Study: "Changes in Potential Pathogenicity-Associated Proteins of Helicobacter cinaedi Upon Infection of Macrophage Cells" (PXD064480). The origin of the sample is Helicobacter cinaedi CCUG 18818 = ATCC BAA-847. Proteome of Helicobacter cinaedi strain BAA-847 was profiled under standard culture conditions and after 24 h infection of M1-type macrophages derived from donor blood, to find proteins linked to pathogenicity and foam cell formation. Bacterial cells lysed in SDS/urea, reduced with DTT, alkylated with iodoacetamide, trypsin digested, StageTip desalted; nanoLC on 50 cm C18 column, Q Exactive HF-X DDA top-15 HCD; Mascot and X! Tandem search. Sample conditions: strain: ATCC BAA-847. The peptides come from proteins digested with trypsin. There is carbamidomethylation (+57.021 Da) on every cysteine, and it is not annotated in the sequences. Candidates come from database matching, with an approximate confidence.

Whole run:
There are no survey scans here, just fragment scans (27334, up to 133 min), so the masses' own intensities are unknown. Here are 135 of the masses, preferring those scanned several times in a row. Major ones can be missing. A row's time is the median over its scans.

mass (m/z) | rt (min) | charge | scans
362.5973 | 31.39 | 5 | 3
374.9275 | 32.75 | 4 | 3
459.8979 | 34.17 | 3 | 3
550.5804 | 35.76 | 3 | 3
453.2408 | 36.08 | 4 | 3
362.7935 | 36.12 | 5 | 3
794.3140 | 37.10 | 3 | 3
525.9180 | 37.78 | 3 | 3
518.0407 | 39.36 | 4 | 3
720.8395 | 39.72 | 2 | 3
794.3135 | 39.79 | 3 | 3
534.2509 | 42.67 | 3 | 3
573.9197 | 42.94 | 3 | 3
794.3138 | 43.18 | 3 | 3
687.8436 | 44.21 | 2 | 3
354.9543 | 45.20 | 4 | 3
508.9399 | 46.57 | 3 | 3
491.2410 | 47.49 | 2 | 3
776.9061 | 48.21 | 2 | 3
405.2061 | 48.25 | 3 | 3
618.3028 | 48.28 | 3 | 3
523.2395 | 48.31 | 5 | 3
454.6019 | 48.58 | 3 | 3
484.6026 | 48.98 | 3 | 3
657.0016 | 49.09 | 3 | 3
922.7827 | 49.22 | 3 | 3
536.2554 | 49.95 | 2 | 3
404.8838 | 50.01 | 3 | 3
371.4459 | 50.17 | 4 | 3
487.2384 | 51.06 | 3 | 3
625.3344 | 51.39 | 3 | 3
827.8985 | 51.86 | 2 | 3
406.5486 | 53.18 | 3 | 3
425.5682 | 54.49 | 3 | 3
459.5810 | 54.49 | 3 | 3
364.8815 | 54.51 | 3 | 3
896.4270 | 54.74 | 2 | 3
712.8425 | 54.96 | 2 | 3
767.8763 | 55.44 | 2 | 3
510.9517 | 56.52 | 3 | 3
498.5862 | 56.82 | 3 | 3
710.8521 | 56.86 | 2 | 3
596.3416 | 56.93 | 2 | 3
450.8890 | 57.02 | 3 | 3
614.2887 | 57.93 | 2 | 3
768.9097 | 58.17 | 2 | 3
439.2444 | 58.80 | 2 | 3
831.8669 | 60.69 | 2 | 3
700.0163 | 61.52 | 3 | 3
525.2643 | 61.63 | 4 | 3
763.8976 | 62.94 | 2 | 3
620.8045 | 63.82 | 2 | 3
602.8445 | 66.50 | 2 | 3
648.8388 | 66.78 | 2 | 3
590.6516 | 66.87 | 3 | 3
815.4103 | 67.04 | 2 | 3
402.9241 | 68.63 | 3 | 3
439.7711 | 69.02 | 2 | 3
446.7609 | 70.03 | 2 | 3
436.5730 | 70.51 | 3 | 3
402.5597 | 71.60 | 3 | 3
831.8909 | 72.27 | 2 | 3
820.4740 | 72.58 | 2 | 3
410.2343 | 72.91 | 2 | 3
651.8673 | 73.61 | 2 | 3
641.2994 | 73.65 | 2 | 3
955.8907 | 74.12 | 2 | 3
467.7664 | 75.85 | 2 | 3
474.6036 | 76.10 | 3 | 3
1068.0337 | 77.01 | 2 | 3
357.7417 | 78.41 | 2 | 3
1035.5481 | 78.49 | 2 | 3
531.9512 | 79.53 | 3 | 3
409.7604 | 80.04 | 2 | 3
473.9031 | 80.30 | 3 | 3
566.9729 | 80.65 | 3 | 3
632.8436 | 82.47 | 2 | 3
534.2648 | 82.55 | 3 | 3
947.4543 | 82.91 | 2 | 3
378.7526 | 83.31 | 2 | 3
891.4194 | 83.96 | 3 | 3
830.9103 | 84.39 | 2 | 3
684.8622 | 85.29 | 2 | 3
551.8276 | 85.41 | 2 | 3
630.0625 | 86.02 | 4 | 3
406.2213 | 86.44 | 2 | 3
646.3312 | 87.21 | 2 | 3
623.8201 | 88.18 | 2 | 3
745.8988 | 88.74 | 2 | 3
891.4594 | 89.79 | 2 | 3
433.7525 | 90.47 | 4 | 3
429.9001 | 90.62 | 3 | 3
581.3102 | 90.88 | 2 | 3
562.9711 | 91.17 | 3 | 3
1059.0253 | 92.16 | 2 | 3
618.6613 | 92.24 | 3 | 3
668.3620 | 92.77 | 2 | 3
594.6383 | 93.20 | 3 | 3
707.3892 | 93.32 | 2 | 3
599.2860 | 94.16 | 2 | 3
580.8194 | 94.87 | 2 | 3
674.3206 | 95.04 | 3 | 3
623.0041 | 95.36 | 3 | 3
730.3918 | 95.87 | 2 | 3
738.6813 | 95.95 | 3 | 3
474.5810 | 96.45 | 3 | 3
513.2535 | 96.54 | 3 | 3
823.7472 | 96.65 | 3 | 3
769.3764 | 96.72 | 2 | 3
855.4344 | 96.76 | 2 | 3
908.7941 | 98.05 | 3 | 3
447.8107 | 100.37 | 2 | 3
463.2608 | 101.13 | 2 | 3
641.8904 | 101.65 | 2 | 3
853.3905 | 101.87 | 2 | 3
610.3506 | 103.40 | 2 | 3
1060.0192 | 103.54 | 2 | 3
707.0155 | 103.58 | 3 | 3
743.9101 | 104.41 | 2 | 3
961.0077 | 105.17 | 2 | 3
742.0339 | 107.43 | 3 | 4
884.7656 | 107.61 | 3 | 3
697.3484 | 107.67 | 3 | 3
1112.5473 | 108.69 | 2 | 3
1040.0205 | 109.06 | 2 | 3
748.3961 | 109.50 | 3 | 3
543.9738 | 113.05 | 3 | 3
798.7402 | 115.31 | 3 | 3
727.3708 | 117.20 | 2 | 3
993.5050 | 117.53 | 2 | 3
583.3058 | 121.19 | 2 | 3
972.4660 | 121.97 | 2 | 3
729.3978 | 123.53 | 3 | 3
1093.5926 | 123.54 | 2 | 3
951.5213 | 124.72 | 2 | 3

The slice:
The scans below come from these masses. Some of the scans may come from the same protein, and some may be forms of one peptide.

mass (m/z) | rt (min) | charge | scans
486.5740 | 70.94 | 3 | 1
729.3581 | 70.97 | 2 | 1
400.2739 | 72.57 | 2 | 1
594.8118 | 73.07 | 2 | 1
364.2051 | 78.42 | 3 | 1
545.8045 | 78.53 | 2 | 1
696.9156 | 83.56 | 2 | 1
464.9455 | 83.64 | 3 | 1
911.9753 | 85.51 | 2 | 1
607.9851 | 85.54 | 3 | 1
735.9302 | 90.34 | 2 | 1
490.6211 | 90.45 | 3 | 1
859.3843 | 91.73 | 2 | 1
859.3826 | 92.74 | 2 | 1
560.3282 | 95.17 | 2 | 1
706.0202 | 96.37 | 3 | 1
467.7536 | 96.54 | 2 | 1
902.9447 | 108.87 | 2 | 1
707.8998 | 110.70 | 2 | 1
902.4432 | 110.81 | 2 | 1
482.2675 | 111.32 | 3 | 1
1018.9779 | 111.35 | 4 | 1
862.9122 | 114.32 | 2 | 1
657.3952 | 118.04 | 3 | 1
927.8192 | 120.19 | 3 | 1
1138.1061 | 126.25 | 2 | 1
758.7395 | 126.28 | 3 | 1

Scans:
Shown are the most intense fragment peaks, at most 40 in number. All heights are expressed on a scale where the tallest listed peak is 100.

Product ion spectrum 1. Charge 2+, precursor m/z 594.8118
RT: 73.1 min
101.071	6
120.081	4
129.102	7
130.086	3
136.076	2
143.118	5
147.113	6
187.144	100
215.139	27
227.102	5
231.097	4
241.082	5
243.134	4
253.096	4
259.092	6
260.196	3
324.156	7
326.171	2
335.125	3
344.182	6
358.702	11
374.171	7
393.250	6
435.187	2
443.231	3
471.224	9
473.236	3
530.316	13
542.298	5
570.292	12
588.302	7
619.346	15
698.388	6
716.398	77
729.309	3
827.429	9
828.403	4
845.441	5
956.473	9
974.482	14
Leading candidate: TLEEPPEFVK
Certainty: 99%
Lower-ranked matches: none
Peak annotations: 120.08 = immonium F; 129.10 = y1-H2O; 130.09 = y1-NH3; 147.11 = y1; 187.14 = a2; 215.14 = b2; 227.10 = EP internal; 231.10 = EE-CO internal; 241.08 = EE-H2O internal; 243.13 = LE internal; 259.09 = EE internal; 324.16 = EPP internal; 326.17 = b3-H2O; 344.18 = b3; 358.70 = y6^2+; 374.17 = PEF internal; 393.25 = y3; 471.22 = PPEF internal; 473.24 = PEFV internal; 570.29 = PPEFV internal; 619.35 = y5; 698.39 = y6-H2O; 716.40 = y6; 827.43 = y7-H2O; 845.44 = y7; 956.47 = y8-H2O; 974.48 = y8

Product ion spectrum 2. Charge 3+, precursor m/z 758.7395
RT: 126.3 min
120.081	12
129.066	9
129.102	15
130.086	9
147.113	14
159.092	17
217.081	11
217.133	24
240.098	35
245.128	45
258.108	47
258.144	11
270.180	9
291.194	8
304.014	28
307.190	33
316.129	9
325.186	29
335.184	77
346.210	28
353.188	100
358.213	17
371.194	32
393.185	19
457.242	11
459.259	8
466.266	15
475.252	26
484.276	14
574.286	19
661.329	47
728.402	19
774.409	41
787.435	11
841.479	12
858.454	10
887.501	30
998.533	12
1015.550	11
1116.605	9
Leading candidate: EQILPFITDTTQLLWEAQK
Certainty: 99%
Lower-ranked matches: none
Peak annotations: 120.08 = immonium F; 129.10 = y1-H2O; 130.09 = y1-NH3; 147.11 = y1; 159.09 = immonium W; 217.08 = TD internal; 217.13 = PF-CO internal; 240.10 = b2-H2O; 245.13 = PF internal; 258.11 = b2; 258.14 = y2-NH3; 316.13 = WE internal; 346.21 = y3; 353.19 = b3-H2O; 358.21 = LPF internal; 371.19 = b3; 457.24 = y4-H2O; 459.26 = PFIT internal; 466.27 = b4-H2O; 475.25 = y4; 484.28 = b4; 574.29 = PFITD internal; 661.33 = y5; 728.40 = b6; 774.41 = y6; 841.48 = b7; 887.50 = y7; 998.53 = y8-NH3; 1015.55 = y8; 1116.61 = y9

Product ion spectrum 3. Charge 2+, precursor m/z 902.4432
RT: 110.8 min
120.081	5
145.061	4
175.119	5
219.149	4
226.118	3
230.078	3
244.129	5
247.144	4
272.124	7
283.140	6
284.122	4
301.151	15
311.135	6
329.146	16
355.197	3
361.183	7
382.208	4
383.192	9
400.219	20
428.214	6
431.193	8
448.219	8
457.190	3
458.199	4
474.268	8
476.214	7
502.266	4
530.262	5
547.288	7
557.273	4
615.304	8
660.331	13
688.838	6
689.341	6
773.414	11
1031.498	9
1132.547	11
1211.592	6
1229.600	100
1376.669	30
Leading candidate: VGN[+0.9840]GVFPTEELGEIGER
Certainty: 95%
Lower-ranked matches: none
Peak annotations: 120.08 = immonium F; 175.12 = y1; 219.15 = VF-CO internal; 230.08 = GN[+0.9840]G internal; 244.13 = a3; 247.14 = VF internal; 272.12 = b3; 301.15 = a4; 311.14 = b4-H2O; 329.15 = b4; 361.18 = y3; 400.22 = a5; 428.21 = b5; 457.19 = PTEE internal; 474.27 = y4; 557.27 = b6-H2O; 615.30 = y11^2+; 660.33 = y6; 688.84 = y12^2+; 689.34 = y12^2+ M+1; 773.41 = y7; 1031.50 = y9; 1132.55 = y10; 1211.59 = y11-H2O; 1229.60 = y11; 1376.67 = y12

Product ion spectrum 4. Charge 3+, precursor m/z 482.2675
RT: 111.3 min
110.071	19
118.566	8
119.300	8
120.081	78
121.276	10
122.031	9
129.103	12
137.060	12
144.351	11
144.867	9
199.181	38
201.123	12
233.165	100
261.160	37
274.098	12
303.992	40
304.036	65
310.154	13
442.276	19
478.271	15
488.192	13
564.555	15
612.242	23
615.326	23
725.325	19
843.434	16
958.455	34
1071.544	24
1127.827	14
Leading candidate: IFIIDEVHMLSK
Certainty: 99%
Lower-ranked matches: none
Peak annotations: 110.07 = immonium H; 120.08 = immonium F; 129.10 = y1-H2O; 201.12 = LS internal; 233.17 = a2; 261.16 = b2; 478.27 = y4; 615.33 = y5; 843.43 = y7; 958.46 = y8; 1071.54 = y9

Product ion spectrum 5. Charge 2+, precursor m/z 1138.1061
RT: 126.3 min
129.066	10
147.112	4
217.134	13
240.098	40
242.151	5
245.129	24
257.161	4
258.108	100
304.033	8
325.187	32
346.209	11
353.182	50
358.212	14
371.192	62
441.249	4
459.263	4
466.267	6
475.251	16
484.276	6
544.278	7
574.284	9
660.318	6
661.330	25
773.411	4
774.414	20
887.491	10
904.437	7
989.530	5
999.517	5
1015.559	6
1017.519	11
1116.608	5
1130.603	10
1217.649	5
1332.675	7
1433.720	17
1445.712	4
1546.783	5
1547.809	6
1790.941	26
Leading candidate: EQILPFITDTTQLLWEAQK with an M+1 precursor
Certainty: 99%
Lower-ranked matches: none
Peak annotations: 147.11 = y1; 217.13 = PF-CO internal; 240.10 = b2-H2O; 242.15 = QI internal; 245.13 = PF internal; 257.16 = y2-H2O; 258.11 = b2; 346.21 = y3; 353.18 = b3-H2O; 358.21 = LPF internal; 371.19 = b3; 459.26 = PFIT internal; 466.27 = b4-H2O; 475.25 = y4; 484.28 = b4; 574.28 = PFITD internal; 661.33 = y5; 774.41 = y6; 887.49 = y7; 1015.56 = y8; 1116.61 = y9; 1217.65 = y10; 1332.68 = y11; 1433.72 = y12; 1790.94 = y15

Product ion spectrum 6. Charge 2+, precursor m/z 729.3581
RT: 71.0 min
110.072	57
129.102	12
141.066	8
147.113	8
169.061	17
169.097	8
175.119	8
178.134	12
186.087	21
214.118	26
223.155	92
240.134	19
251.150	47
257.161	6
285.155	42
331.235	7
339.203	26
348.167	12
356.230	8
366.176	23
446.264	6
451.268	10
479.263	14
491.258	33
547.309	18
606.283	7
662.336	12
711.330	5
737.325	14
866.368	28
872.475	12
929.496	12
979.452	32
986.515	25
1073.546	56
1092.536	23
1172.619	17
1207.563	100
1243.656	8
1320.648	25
Leading candidate: HIDIIEMDAASSR
Certainty: 99%
Lower-ranked matches: none
Peak annotations: 110.07 = immonium H; 175.12 = y1; 223.16 = a2; 251.15 = b2; 348.17 = b3-H2O; 366.18 = b3; 451.27 = a4; 479.26 = b4; 491.26 = y5; 606.28 = y6; 737.33 = y7; 866.37 = y8; 979.45 = y9; 1092.54 = y10; 1207.56 = y11; 1320.65 = y12
Another precursor seems to contribute: VNAVSGGPIDTDALK/2 at m/z 728.89, with 147.11 = y1; 214.12 = b2; 285.16 = b3; 331.24 = y3; 446.26 = y4; 547.31 = y5; 662.34 = y6; 872.48 = y8; 929.50 = y9; 986.52 = y10; 1073.55 = y11; 1172.62 = y12; 1243.66 = y13

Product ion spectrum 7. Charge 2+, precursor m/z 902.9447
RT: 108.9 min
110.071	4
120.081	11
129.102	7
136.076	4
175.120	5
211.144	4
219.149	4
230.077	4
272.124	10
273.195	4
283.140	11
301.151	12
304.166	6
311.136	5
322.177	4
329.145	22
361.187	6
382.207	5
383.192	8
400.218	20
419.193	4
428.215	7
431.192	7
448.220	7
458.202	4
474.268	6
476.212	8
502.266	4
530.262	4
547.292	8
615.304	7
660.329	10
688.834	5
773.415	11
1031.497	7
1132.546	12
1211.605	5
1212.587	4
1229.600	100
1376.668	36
Leading candidate: VGN[+0.9840]GVFPTEELGEIGER with an M+1 precursor
Certainty: 90%
Lower-ranked matches: none
Peak annotations: 120.08 = immonium F; 129.10 = a2; 175.12 = y1; 230.08 = GN[+0.9840]G internal; 272.12 = b3; 301.15 = a4; 304.17 = y2; 311.14 = b4-H2O; 329.15 = b4; 361.19 = y3; 400.22 = a5; 419.19 = N[+0.9840]GVF internal; 428.22 = b5; 474.27 = y4; 615.30 = y11^2+; 660.33 = y6; 688.83 = y12^2+; 773.42 = y7; 1031.50 = y9; 1132.55 = y10; 1211.61 = y11-H2O; 1212.59 = y11-NH3; 1229.60 = y11; 1376.67 = y12

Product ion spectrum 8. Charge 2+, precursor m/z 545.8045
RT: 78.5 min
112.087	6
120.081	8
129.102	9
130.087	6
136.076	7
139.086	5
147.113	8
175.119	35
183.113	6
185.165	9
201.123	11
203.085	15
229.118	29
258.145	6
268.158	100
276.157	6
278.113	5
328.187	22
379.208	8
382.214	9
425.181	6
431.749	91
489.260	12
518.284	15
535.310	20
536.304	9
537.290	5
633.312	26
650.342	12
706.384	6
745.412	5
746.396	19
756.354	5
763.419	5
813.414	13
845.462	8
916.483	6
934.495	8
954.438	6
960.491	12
Leading candidate: LDVLDGFRR
Certainty: 99%
Lower-ranked matches: none
Peak annotations: 112.09 = immonium R-NH3; 120.08 = immonium F; 175.12 = y1; 201.12 = a2; 229.12 = b2; 268.16 = y4^2+; 328.19 = b3; 382.21 = y6^2+; 431.75 = y7^2+; 489.26 = y8^2+; 518.28 = y4-NH3; 535.31 = y4; 537.29 = p-NH3^2+; 633.31 = y5-NH3; 650.34 = y5; 745.41 = y6-H2O; 746.40 = y6-NH3; 763.42 = y6; 845.46 = y7-NH3; 916.48 = b8; 960.49 = y8-NH3

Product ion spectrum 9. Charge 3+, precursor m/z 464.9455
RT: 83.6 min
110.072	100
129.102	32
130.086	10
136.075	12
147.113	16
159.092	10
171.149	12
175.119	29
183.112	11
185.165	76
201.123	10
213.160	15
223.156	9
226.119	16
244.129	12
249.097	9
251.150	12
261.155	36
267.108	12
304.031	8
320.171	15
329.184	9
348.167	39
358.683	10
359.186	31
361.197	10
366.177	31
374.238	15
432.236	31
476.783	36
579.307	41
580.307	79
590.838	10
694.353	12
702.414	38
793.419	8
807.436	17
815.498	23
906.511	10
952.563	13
Leading candidate: LVVEHITNILNK
Certainty: 99%
Lower-ranked matches: none
Peak annotations: 110.07 = immonium H; 129.10 = y1-H2O; 130.09 = y1-NH3; 147.11 = y1; 185.17 = a2; 213.16 = b2; 223.16 = HI-CO internal; 244.13 = y2-NH3; 249.10 = EH-H2O internal; 251.15 = HI internal; 261.16 = y2; 267.11 = EH internal; 329.18 = ITN internal; 348.17 = VEH-H2O internal; 366.18 = VEH internal; 374.24 = y3; 476.78 = y8^2+; 590.84 = y10^2+; 702.41 = y6; 815.50 = y7; 906.51 = b8; 952.56 = y8

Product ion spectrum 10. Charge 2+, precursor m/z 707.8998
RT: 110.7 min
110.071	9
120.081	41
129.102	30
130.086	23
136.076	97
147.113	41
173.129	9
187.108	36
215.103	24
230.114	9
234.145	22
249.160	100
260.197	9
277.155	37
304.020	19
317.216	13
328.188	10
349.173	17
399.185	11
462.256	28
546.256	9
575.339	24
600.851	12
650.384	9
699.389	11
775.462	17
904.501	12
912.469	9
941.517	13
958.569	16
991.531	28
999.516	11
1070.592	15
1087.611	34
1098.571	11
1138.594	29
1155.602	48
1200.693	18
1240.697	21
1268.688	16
Leading candidate: DVIEAIRDSVGIK
Certainty: 99%
Lower-ranked matches: none
Peak annotations: 129.10 = y1-H2O; 130.09 = y1-NH3; 147.11 = y1; 187.11 = a2; 215.10 = b2; 260.20 = y2; 317.22 = y3; 328.19 = b3; 600.85 = y11^2+; 650.38 = y12^2+; 699.39 = p-NH3^2+; 912.47 = b8; 958.57 = y9; 999.52 = b9; 1070.59 = y10-NH3; 1087.61 = y10; 1098.57 = b10; 1155.60 = b11; 1200.69 = y11; 1240.70 = a12; 1268.69 = b12

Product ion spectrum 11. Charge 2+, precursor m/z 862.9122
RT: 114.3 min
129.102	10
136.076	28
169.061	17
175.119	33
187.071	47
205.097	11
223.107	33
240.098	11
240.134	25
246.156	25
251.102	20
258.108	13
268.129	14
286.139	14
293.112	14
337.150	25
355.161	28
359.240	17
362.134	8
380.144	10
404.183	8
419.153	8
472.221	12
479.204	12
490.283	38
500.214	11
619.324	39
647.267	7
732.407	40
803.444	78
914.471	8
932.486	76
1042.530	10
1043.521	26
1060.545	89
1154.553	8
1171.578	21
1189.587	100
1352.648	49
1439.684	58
Leading candidate: EGVSYEQEALEMIAR
Certainty: 99%
Lower-ranked matches: none
Peak annotations: 136.08 = immonium Y; 169.06 = b2-H2O; 175.12 = y1; 187.07 = b2; 223.11 = SY-CO internal; 240.10 = EQ-H2O internal; 246.16 = y2; 251.10 = SY internal; 258.11 = EQ internal; 268.13 = b3-H2O; 286.14 = b3; 293.11 = YE internal; 355.16 = b4-H2O; 359.24 = y3; 362.13 = SYE-H2O internal; 380.14 = SYE internal; 490.28 = y4; 619.32 = y5; 647.27 = b6-H2O; 732.41 = y6; 803.44 = y7; 914.47 = y8-H2O; 932.49 = y8; 1042.53 = y9-H2O; 1043.52 = y9-NH3; 1060.55 = y9; 1171.58 = y10-H2O; 1189.59 = y10; 1352.65 = y11; 1439.68 = y12

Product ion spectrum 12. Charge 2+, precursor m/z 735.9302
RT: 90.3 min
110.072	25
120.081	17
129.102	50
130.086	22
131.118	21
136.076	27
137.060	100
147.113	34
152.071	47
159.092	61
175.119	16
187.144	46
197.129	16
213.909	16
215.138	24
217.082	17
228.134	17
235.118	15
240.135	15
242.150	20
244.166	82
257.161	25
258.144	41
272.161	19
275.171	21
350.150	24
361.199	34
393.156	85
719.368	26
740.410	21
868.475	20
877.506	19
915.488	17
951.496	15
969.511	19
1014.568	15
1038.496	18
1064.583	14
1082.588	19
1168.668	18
Leading candidate: TLGALHFQTLIQK with an M+1 precursor
Certainty: 99%
Lower-ranked matches: none
Peak annotations: 110.07 = immonium H; 120.08 = immonium F; 129.10 = y1-H2O; 130.09 = y1-NH3; 147.11 = y1; 187.14 = a2; 197.13 = b2-H2O; 215.14 = b2; 242.15 = IQ internal; 244.17 = a3; 257.16 = y2-H2O; 258.14 = y2-NH3; 272.16 = b3; 275.17 = y2; 740.41 = b7; 868.48 = b8; 877.51 = y7; 951.50 = b9-H2O; 969.51 = b9; 1014.57 = y8; 1064.58 = b10-H2O; 1082.59 = b10

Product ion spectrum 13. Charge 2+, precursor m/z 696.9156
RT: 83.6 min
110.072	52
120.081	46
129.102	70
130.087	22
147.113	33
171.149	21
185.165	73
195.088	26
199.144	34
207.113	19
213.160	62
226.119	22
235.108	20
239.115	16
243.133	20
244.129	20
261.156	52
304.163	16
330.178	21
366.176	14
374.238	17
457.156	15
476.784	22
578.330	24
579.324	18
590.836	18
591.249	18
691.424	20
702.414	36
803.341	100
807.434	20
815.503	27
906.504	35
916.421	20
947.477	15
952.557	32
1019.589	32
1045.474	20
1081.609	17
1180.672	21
Same neutral mass as scan 9, at another charge and at about the same time. Shared peaks include that scan's y1, y2, y3, y6, y7, y8, y8^2+ and y10^2+.
Leading candidate: LVVEHITNILNK
Certainty: 99%
Lower-ranked matches: none
Peak annotations: 110.07 = immonium H; 129.10 = y1-H2O; 130.09 = y1-NH3; 147.11 = y1; 171.15 = VV-CO internal; 185.17 = a2; 199.14 = VV internal; 213.16 = b2; 244.13 = y2-NH3; 261.16 = y2; 366.18 = VEH internal; 374.24 = y3; 476.78 = y8^2+; 578.33 = b5; 590.84 = y10^2+; 702.41 = y6; 815.50 = y7; 906.50 = b8; 952.56 = y8; 1019.59 = b9; 1081.61 = y9; 1180.67 = y10

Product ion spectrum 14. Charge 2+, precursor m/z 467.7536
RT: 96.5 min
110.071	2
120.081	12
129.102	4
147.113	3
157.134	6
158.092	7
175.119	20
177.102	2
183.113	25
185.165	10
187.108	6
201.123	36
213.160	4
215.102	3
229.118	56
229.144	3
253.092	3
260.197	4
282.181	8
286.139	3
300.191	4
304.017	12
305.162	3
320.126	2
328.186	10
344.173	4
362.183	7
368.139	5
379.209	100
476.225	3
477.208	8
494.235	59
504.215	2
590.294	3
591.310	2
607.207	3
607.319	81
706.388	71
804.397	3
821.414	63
Relative to scan 8, this peptide measures about 156.10 Da lighter. Recurring here: scan 8's b2, b3 and y1. Shifted by that mass: that scan's y4 to 379.21 (y3 here), y5 to 494.24 (y4 here), y6 to 607.32 (y5 here).
Leading candidate: LDVLDGFR
Certainty: 99%
Lower-ranked matches: none
Peak annotations: 120.08 = immonium F; 158.09 = y1-NH3; 175.12 = y1; 185.17 = VL-CO internal; 187.11 = DV-CO internal; 201.12 = a2; 213.16 = VL internal; 215.10 = DV internal; 229.12 = b2; 286.14 = LDG internal; 300.19 = a3; 305.16 = y2-NH3; 320.13 = DGF internal; 328.19 = b3; 362.18 = y3-NH3; 379.21 = y3; 476.23 = y4-H2O; 477.21 = y4-NH3; 494.24 = y4; 590.29 = y5-NH3; 607.32 = y5; 706.39 = y6; 821.41 = y7

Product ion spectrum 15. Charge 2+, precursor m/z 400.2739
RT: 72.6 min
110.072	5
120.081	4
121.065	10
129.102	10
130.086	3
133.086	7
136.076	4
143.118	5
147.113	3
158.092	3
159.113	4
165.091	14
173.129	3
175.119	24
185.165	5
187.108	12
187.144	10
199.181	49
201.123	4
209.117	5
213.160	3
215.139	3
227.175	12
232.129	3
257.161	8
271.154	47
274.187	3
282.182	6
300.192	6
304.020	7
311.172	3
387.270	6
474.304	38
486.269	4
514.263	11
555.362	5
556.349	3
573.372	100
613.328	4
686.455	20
Leading candidate: IIVSLVR
Certainty: 99%
Lower-ranked matches: none
Peak annotations: 158.09 = y1-NH3; 159.11 = VS-CO internal; 173.13 = SL-CO internal; 175.12 = y1; 185.17 = IV-CO internal; 187.11 = VS internal; 199.18 = a2; 201.12 = SL internal; 213.16 = IV internal; 227.18 = b2; 257.16 = y2-NH3; 274.19 = y2; 282.18 = IVS-H2O internal; 300.19 = IVS internal; 387.27 = y3; 474.30 = y4; 555.36 = y5-H2O; 556.35 = y5-NH3; 573.37 = y5; 686.46 = y6

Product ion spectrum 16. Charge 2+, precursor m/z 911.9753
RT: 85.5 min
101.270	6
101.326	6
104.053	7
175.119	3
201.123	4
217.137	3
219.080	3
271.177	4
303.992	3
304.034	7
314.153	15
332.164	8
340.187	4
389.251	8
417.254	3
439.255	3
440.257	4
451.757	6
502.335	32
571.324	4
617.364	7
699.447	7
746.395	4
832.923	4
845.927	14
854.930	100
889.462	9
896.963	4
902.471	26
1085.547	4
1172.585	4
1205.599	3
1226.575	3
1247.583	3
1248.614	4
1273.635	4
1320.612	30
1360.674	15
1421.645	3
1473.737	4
Leading candidate: ISMISTSAEREDTIRL with an M+1 precursor
Certainty: 99%
Lower-ranked matches: none
Peak annotations: 104.05 = immonium M; 201.12 = b2; 219.08 = SM internal; 271.18 = y2-NH3; 314.15 = b3-H2O; 332.16 = b3; 502.34 = y4; 617.36 = y5; 746.40 = y6; 845.93 = b15^2+; 854.93 = y15^2+; 902.47 = p-H2O^2+; 1085.55 = y9-NH3; 1172.59 = y10-NH3; 1273.64 = y11-NH3; 1320.61 = b12; 1360.67 = y12-NH3; 1421.65 = b13; 1473.74 = y13-NH3

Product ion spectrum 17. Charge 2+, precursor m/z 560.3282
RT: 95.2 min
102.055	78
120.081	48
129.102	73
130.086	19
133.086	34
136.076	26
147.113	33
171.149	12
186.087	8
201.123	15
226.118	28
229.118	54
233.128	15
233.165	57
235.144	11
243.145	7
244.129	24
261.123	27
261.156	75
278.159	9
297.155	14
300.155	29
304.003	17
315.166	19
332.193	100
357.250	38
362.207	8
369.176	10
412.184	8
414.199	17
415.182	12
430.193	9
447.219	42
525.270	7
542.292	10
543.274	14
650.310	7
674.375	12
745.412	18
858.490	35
Leading candidate: FILATTDPLK with an M+1 precursor
Certainty: 99%
Lower-ranked matches: none
Peak annotations: 120.08 = immonium F; 129.10 = y1-H2O; 130.09 = y1-NH3; 147.11 = y1; 233.17 = a2; 243.15 = b2-H2O; 261.16 = b2; 278.16 = y5-H2O^2+; 357.25 = y3; 415.18 = TTDP internal; 674.38 = y6; 745.41 = y7; 858.49 = y8

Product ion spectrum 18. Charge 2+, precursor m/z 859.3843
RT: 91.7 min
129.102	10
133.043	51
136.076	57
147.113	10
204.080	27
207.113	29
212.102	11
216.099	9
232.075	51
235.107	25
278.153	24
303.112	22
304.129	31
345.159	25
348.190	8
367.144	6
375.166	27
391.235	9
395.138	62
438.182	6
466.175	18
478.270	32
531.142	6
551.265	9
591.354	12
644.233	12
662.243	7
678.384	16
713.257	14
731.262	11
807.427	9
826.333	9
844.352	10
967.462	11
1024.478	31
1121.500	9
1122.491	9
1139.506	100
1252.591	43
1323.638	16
Leading candidate: YACALN[+0.9840]GCESLSIMK
Certainty: 99%
Lower-ranked matches: none
Peak annotations: 129.10 = y1-H2O; 133.04 = immonium C(cam); 136.08 = immonium Y; 147.11 = y1; 204.08 = AC-CO internal; 207.11 = a2; 232.08 = AC internal; 235.11 = b2; 278.15 = y2; 303.11 = ACA internal; 345.16 = CAL internal; 367.14 = a3; 391.24 = y3; 395.14 = b3; 438.18 = a4; 466.18 = b4; 478.27 = y4; 591.35 = y5; 678.38 = y6; 807.43 = y7; 967.46 = y8; 1024.48 = y9; 1121.50 = y10-H2O; 1122.49 = y10-NH3; 1139.51 = y10; 1252.59 = y11; 1323.64 = y12

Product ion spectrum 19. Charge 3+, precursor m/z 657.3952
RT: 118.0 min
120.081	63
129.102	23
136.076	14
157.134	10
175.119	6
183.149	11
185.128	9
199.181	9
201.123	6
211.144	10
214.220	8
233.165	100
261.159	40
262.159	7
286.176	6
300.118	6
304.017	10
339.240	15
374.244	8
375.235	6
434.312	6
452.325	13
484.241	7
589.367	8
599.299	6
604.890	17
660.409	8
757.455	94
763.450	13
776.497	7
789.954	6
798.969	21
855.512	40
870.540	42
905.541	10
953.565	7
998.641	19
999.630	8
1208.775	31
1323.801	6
Leading candidate: FILATTDPLKLPATILSR
Certainty: 99%
Lower-ranked matches: none
Peak annotations: 120.08 = immonium F; 157.13 = LA-CO internal; 175.12 = y1; 183.15 = PL-CO internal; 185.13 = LA internal; 201.12 = LS internal; 211.14 = PL internal; 233.17 = a2; 261.16 = b2; 286.18 = LAT internal; 339.24 = PLK internal; 374.24 = b3; 375.24 = y3; 452.33 = PLKL internal; 589.37 = y5; 604.89 = y11^2+; 660.41 = y6; 757.46 = y7; 763.45 = y14^2+; 789.95 = b15-NH3^2+; 798.97 = y15^2+; 855.51 = y16^2+; 870.54 = y8; 998.64 = y9; 1208.78 = y11; 1323.80 = y12

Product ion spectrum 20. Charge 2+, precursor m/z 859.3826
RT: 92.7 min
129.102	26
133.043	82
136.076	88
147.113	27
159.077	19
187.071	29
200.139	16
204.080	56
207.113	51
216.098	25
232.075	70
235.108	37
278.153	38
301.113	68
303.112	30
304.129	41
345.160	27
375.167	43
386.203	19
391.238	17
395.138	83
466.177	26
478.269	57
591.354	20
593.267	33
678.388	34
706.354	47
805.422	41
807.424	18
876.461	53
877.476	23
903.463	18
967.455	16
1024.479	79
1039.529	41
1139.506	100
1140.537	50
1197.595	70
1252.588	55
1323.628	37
The same precursor as scan 18. Shared peaks include that scan's y5, y6, y7, y8, y9, y10, y11 and y12.
Leading candidate: YACALN[+0.9840]GCESLSIMK
Certainty: 99%
Lower-ranked matches: none
Peak annotations: 129.10 = y1-H2O; 133.04 = immonium C(cam); 136.08 = immonium Y; 147.11 = y1; 204.08 = AC-CO internal; 207.11 = a2; 232.08 = AC internal; 235.11 = b2; 278.15 = y2; 303.11 = ACA internal; 345.16 = CAL internal; 391.24 = y3; 395.14 = b3; 466.18 = b4; 478.27 = y4; 591.35 = y5; 678.39 = y6; 807.42 = y7; 967.46 = y8; 1024.48 = y9; 1139.51 = y10; 1252.59 = y11; 1323.63 = y12

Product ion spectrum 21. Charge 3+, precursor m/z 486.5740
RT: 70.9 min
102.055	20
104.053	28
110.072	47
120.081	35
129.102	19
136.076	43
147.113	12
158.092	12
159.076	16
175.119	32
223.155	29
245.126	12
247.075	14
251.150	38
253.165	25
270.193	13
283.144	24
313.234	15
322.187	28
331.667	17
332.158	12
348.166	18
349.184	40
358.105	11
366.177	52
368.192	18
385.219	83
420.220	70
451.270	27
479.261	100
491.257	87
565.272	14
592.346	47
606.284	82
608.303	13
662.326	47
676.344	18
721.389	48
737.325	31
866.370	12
Same neutral mass as scan 6, in a different charge state and at about the same time. Recurring here: that scan's b2, b3, b4, y1, y5, y6, y7 and y8.
Leading candidate: HIDIIEMDAASSR
Certainty: 99%
Lower-ranked matches: none
Peak annotations: 102.06 = immonium E; 104.05 = immonium M; 110.07 = immonium H; 158.09 = y1-NH3; 159.08 = AS internal; 175.12 = y1; 223.16 = a2; 245.13 = y2-NH3; 247.08 = MD internal; 251.15 = b2; 332.16 = y3-NH3; 348.17 = b3-H2O; 349.18 = y3; 366.18 = b3; 420.22 = y4; 451.27 = a4; 479.26 = b4; 491.26 = y5; 592.35 = b5; 606.28 = y6; 721.39 = b6; 737.33 = y7; 866.37 = y8

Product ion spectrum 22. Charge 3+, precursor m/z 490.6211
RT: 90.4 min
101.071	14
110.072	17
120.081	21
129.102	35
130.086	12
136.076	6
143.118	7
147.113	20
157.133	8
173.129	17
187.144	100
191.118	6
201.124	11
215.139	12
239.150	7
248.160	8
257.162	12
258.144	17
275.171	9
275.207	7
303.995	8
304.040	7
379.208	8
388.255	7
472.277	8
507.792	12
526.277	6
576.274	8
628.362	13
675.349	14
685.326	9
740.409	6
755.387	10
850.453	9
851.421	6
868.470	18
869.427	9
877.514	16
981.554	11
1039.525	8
Leading candidate: TLGALHFQTLIQK
Certainty: 99%
Lower-ranked matches: none
Peak annotations: 101.07 = immonium Q; 110.07 = immonium H; 120.08 = immonium F; 129.10 = y1-H2O; 130.09 = y1-NH3; 147.11 = y1; 187.14 = a2; 215.14 = b2; 257.16 = y2-H2O; 258.14 = y2-NH3; 275.17 = y2; 379.21 = GALH internal; 388.26 = y3; 507.79 = y8^2+; 526.28 = LHFQ internal; 628.36 = y11^2+; 740.41 = b7; 850.45 = b8-H2O; 868.47 = b8; 877.51 = y7

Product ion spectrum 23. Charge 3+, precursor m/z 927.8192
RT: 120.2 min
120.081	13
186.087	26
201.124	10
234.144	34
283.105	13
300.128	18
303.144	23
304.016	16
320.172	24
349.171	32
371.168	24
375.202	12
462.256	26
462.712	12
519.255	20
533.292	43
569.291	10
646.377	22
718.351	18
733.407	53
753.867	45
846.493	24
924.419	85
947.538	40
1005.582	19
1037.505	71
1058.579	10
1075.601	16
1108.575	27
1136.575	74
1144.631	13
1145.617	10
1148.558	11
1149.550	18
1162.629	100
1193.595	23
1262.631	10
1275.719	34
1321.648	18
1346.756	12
Leading candidate: YRPASFSDLVGQNAISQTLSLALDSK
Certainty: 99%
Lower-ranked matches: none
Peak annotations: 120.08 = immonium F; 186.09 = GQ internal; 201.12 = IS internal; 234.14 = y2; 300.13 = GQN internal; 303.14 = b2-NH3; 320.17 = b2; 349.17 = y3; 371.17 = GQNA internal; 462.26 = y4; 462.71 = b8^2+; 519.26 = b9^2+; 533.29 = y5; 646.38 = y6; 718.35 = b13^2+; 733.41 = y7; 753.87 = b14^2+; 846.49 = y8; 924.42 = b8; 947.54 = y9; 1037.51 = b9; 1058.58 = y10-NH3; 1075.60 = y10; 1108.58 = a10; 1136.58 = b10; 1162.63 = y11; 1193.60 = b11; 1275.72 = y12; 1321.65 = b12; 1346.76 = y13

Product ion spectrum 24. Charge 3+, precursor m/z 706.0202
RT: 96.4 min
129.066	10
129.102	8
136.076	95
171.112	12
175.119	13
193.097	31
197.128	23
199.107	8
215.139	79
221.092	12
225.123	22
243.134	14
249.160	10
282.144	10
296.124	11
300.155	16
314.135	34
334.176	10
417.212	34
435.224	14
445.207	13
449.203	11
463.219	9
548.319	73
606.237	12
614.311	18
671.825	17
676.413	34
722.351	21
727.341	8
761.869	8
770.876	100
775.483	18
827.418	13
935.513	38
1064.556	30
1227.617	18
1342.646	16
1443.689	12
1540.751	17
Leading candidate: EIGYIPTDYECVKPIYR
Certainty: 99%
Lower-ranked matches: none
Peak annotations: 136.08 = immonium Y; 171.11 = IG internal; 175.12 = y1; 193.10 = GY-CO internal; 199.11 = PT internal; 215.14 = a2; 221.09 = GY internal; 225.12 = b2-H2O; 243.13 = b2; 282.14 = b3-H2O; 296.12 = PTD-H2O internal; 300.16 = b3; 314.14 = PTD internal; 334.18 = IGY internal; 435.22 = a4; 445.21 = b4-H2O; 463.22 = b4; 548.32 = y4; 606.24 = PTDYE internal; 614.31 = y9^2+; 671.83 = y10^2+; 676.41 = y5; 722.35 = y11^2+; 761.87 = y12-H2O^2+; 770.88 = y12^2+; 775.48 = y6; 827.42 = y13^2+; 935.51 = y7; 1064.56 = y8; 1227.62 = y9; 1342.65 = y10; 1443.69 = y11; 1540.75 = y12

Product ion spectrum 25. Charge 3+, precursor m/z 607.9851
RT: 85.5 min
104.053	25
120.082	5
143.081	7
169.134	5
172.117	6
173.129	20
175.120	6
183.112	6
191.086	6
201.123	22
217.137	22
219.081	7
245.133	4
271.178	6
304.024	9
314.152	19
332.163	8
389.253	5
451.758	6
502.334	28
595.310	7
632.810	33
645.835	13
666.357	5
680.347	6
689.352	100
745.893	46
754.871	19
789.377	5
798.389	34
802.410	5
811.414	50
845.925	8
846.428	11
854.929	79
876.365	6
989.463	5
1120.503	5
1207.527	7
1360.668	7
Leading candidate: ISMISTSAEREDTIRL
Certainty: 99%
Lower-ranked matches: none
Peak annotations: 104.05 = immonium M; 173.13 = a2; 183.11 = b2-H2O; 191.09 = SM-CO internal; 201.12 = b2; 217.14 = MI-CO internal; 219.08 = SM internal; 245.13 = MI internal; 271.18 = y2-NH3; 314.15 = b3-H2O; 332.16 = b3; 451.76 = y7^2+; 502.33 = y4; 595.31 = y10^2+; 645.84 = y11^2+; 680.35 = y12-H2O^2+; 689.35 = y12^2+; 745.89 = y13^2+; 802.41 = y14-H2O^2+; 811.41 = y14^2+; 845.93 = b15^2+; 846.43 = b15^2+ M+1; 854.93 = y15^2+; 1360.67 = y12-NH3

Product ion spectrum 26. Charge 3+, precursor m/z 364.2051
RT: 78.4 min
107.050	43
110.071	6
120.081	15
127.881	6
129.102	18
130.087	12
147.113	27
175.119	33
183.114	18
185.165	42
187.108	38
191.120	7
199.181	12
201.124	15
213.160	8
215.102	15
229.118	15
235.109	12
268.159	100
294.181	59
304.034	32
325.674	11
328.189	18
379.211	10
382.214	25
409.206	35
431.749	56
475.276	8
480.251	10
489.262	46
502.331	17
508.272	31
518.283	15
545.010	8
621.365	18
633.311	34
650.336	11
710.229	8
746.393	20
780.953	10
Same neutral mass as scan 8, in a different charge state and at about the same time. Recurring here: that scan's b2, b3, y1, y4^2+, y5, y6^2+, y7^2+ and y8^2+.
Leading candidate: LDVLDGFRR
Certainty: 99%
Lower-ranked matches: none
Peak annotations: 120.08 = immonium F; 175.12 = y1; 185.17 = VL-CO internal; 187.11 = DV-CO internal; 201.12 = a2; 213.16 = VL internal; 215.10 = DV internal; 229.12 = b2; 268.16 = y4^2+; 325.67 = y5^2+; 328.19 = b3; 382.21 = y6^2+; 431.75 = y7^2+; 480.25 = y8-H2O^2+; 489.26 = y8^2+; 518.28 = y4-NH3; 633.31 = y5-NH3; 650.34 = y5; 746.39 = y6-NH3

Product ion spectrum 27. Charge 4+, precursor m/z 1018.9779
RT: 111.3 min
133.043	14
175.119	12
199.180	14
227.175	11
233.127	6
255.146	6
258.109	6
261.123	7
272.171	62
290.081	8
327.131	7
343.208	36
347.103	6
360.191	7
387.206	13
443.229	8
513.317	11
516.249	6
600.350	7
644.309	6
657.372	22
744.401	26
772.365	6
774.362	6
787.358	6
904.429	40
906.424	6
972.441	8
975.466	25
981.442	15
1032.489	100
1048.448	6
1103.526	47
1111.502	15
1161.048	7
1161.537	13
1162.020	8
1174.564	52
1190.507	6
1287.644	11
Leading candidate: ILCEGAQGSMLDIDHGTYPYVTSSSTIAAGACSGSGLAPR with an M+2 precursor
Certainty: 98%
Lower-ranked matches: none
Peak annotations: 133.04 = immonium C(cam); 175.12 = y1; 199.18 = a2; 227.18 = b2; 233.13 = YP-CO internal; 255.15 = y2-NH3; 258.11 = EGA internal; 261.12 = YP internal; 272.17 = y2; 290.08 = CE internal; 343.21 = y3; 347.10 = CEG internal; 360.19 = PYV internal; 387.21 = b3; 513.32 = y5; 516.25 = b4; 600.35 = y6; 644.31 = b6; 657.37 = y7; 744.40 = y8; 772.37 = b7; 904.43 = y9; 972.44 = b18-H2O^2+; 975.47 = y10; 981.44 = b18^2+; 1032.49 = y11; 1103.53 = y12; 1111.50 = b20^2+; 1174.56 = y13; 1287.64 = y14

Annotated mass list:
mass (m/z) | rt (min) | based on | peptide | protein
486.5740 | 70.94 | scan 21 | HIDIIEMDAASSR | dnaX
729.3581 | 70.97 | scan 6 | HIDIIEMDAASSR | dnaX
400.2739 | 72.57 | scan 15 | IIVSLVR | dnaX
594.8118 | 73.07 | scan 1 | TLEEPPEFVK | dnaX
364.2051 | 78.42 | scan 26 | LDVLDGFRR | purA
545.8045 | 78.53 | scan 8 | LDVLDGFRR | purA
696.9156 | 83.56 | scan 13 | LVVEHITNILNK | dnaX
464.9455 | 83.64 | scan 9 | LVVEHITNILNK | dnaX
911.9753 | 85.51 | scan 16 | ISMISTSAEREDTIRL with an M+1 precursor | purA
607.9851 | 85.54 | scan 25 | ISMISTSAEREDTIRL | purA
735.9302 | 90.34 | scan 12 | TLGALHFQTLIQK with an M+1 precursor | dnaX
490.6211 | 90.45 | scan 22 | TLGALHFQTLIQK | dnaX
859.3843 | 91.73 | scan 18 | YACALN[+0.9840]GCESLSIMK | purA
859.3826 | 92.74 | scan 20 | YACALN[+0.9840]GCESLSIMK | purA
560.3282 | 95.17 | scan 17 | FILATTDPLK with an M+1 precursor | dnaX
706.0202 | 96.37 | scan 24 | EIGYIPTDYECVKPIYR | purA
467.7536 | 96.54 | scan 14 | LDVLDGFR | purA
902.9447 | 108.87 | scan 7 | VGN[+0.9840]GVFPTEELGEIGER with an M+1 precursor | purA
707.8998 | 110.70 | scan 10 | DVIEAIRDSVGIK | dnaX
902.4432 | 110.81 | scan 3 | VGN[+0.9840]GVFPTEELGEIGER | purA
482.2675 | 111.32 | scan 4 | IFIIDEVHMLSK | dnaX
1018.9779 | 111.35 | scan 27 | ILCEGAQGSMLDIDHGTYPYVTSSSTIAAGACSGSGLAPR with an M+2 precursor | purA
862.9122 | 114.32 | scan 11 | EGVSYEQEALEMIAR | dnaX
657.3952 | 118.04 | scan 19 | FILATTDPLKLPATILSR | dnaX
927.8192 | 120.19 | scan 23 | YRPASFSDLVGQNAISQTLSLALDSK | dnaX
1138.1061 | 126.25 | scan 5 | EQILPFITDTTQLLWEAQK with an M+1 precursor | purA
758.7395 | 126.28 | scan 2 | EQILPFITDTTQLLWEAQK | purA

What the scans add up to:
- Scans 1, 4, 6, 9, 10, 11, 12, 13, 15, 17, 19, 21, 22 and 23: 11 peptides of DNA polymerase III subunit gamma/tau (dnaX, A0AAI8MKR0). These scans cover residues 10-35, 87-99, 122-133, 142-169, 182-208, 411-423, 471-477 and 534-546 of its 562 residues.
- Scans 2, 3, 5, 7, 8, 14, 16, 18, 20, 24, 25, 26 and 27: 8 peptides of Adenylosuccinate synthetase (purA, A0AAI8MQT1). These scans cover residues 189-207, 212-251, 267-283, 311-334, 347-363 and 399-414 of its 414 residues.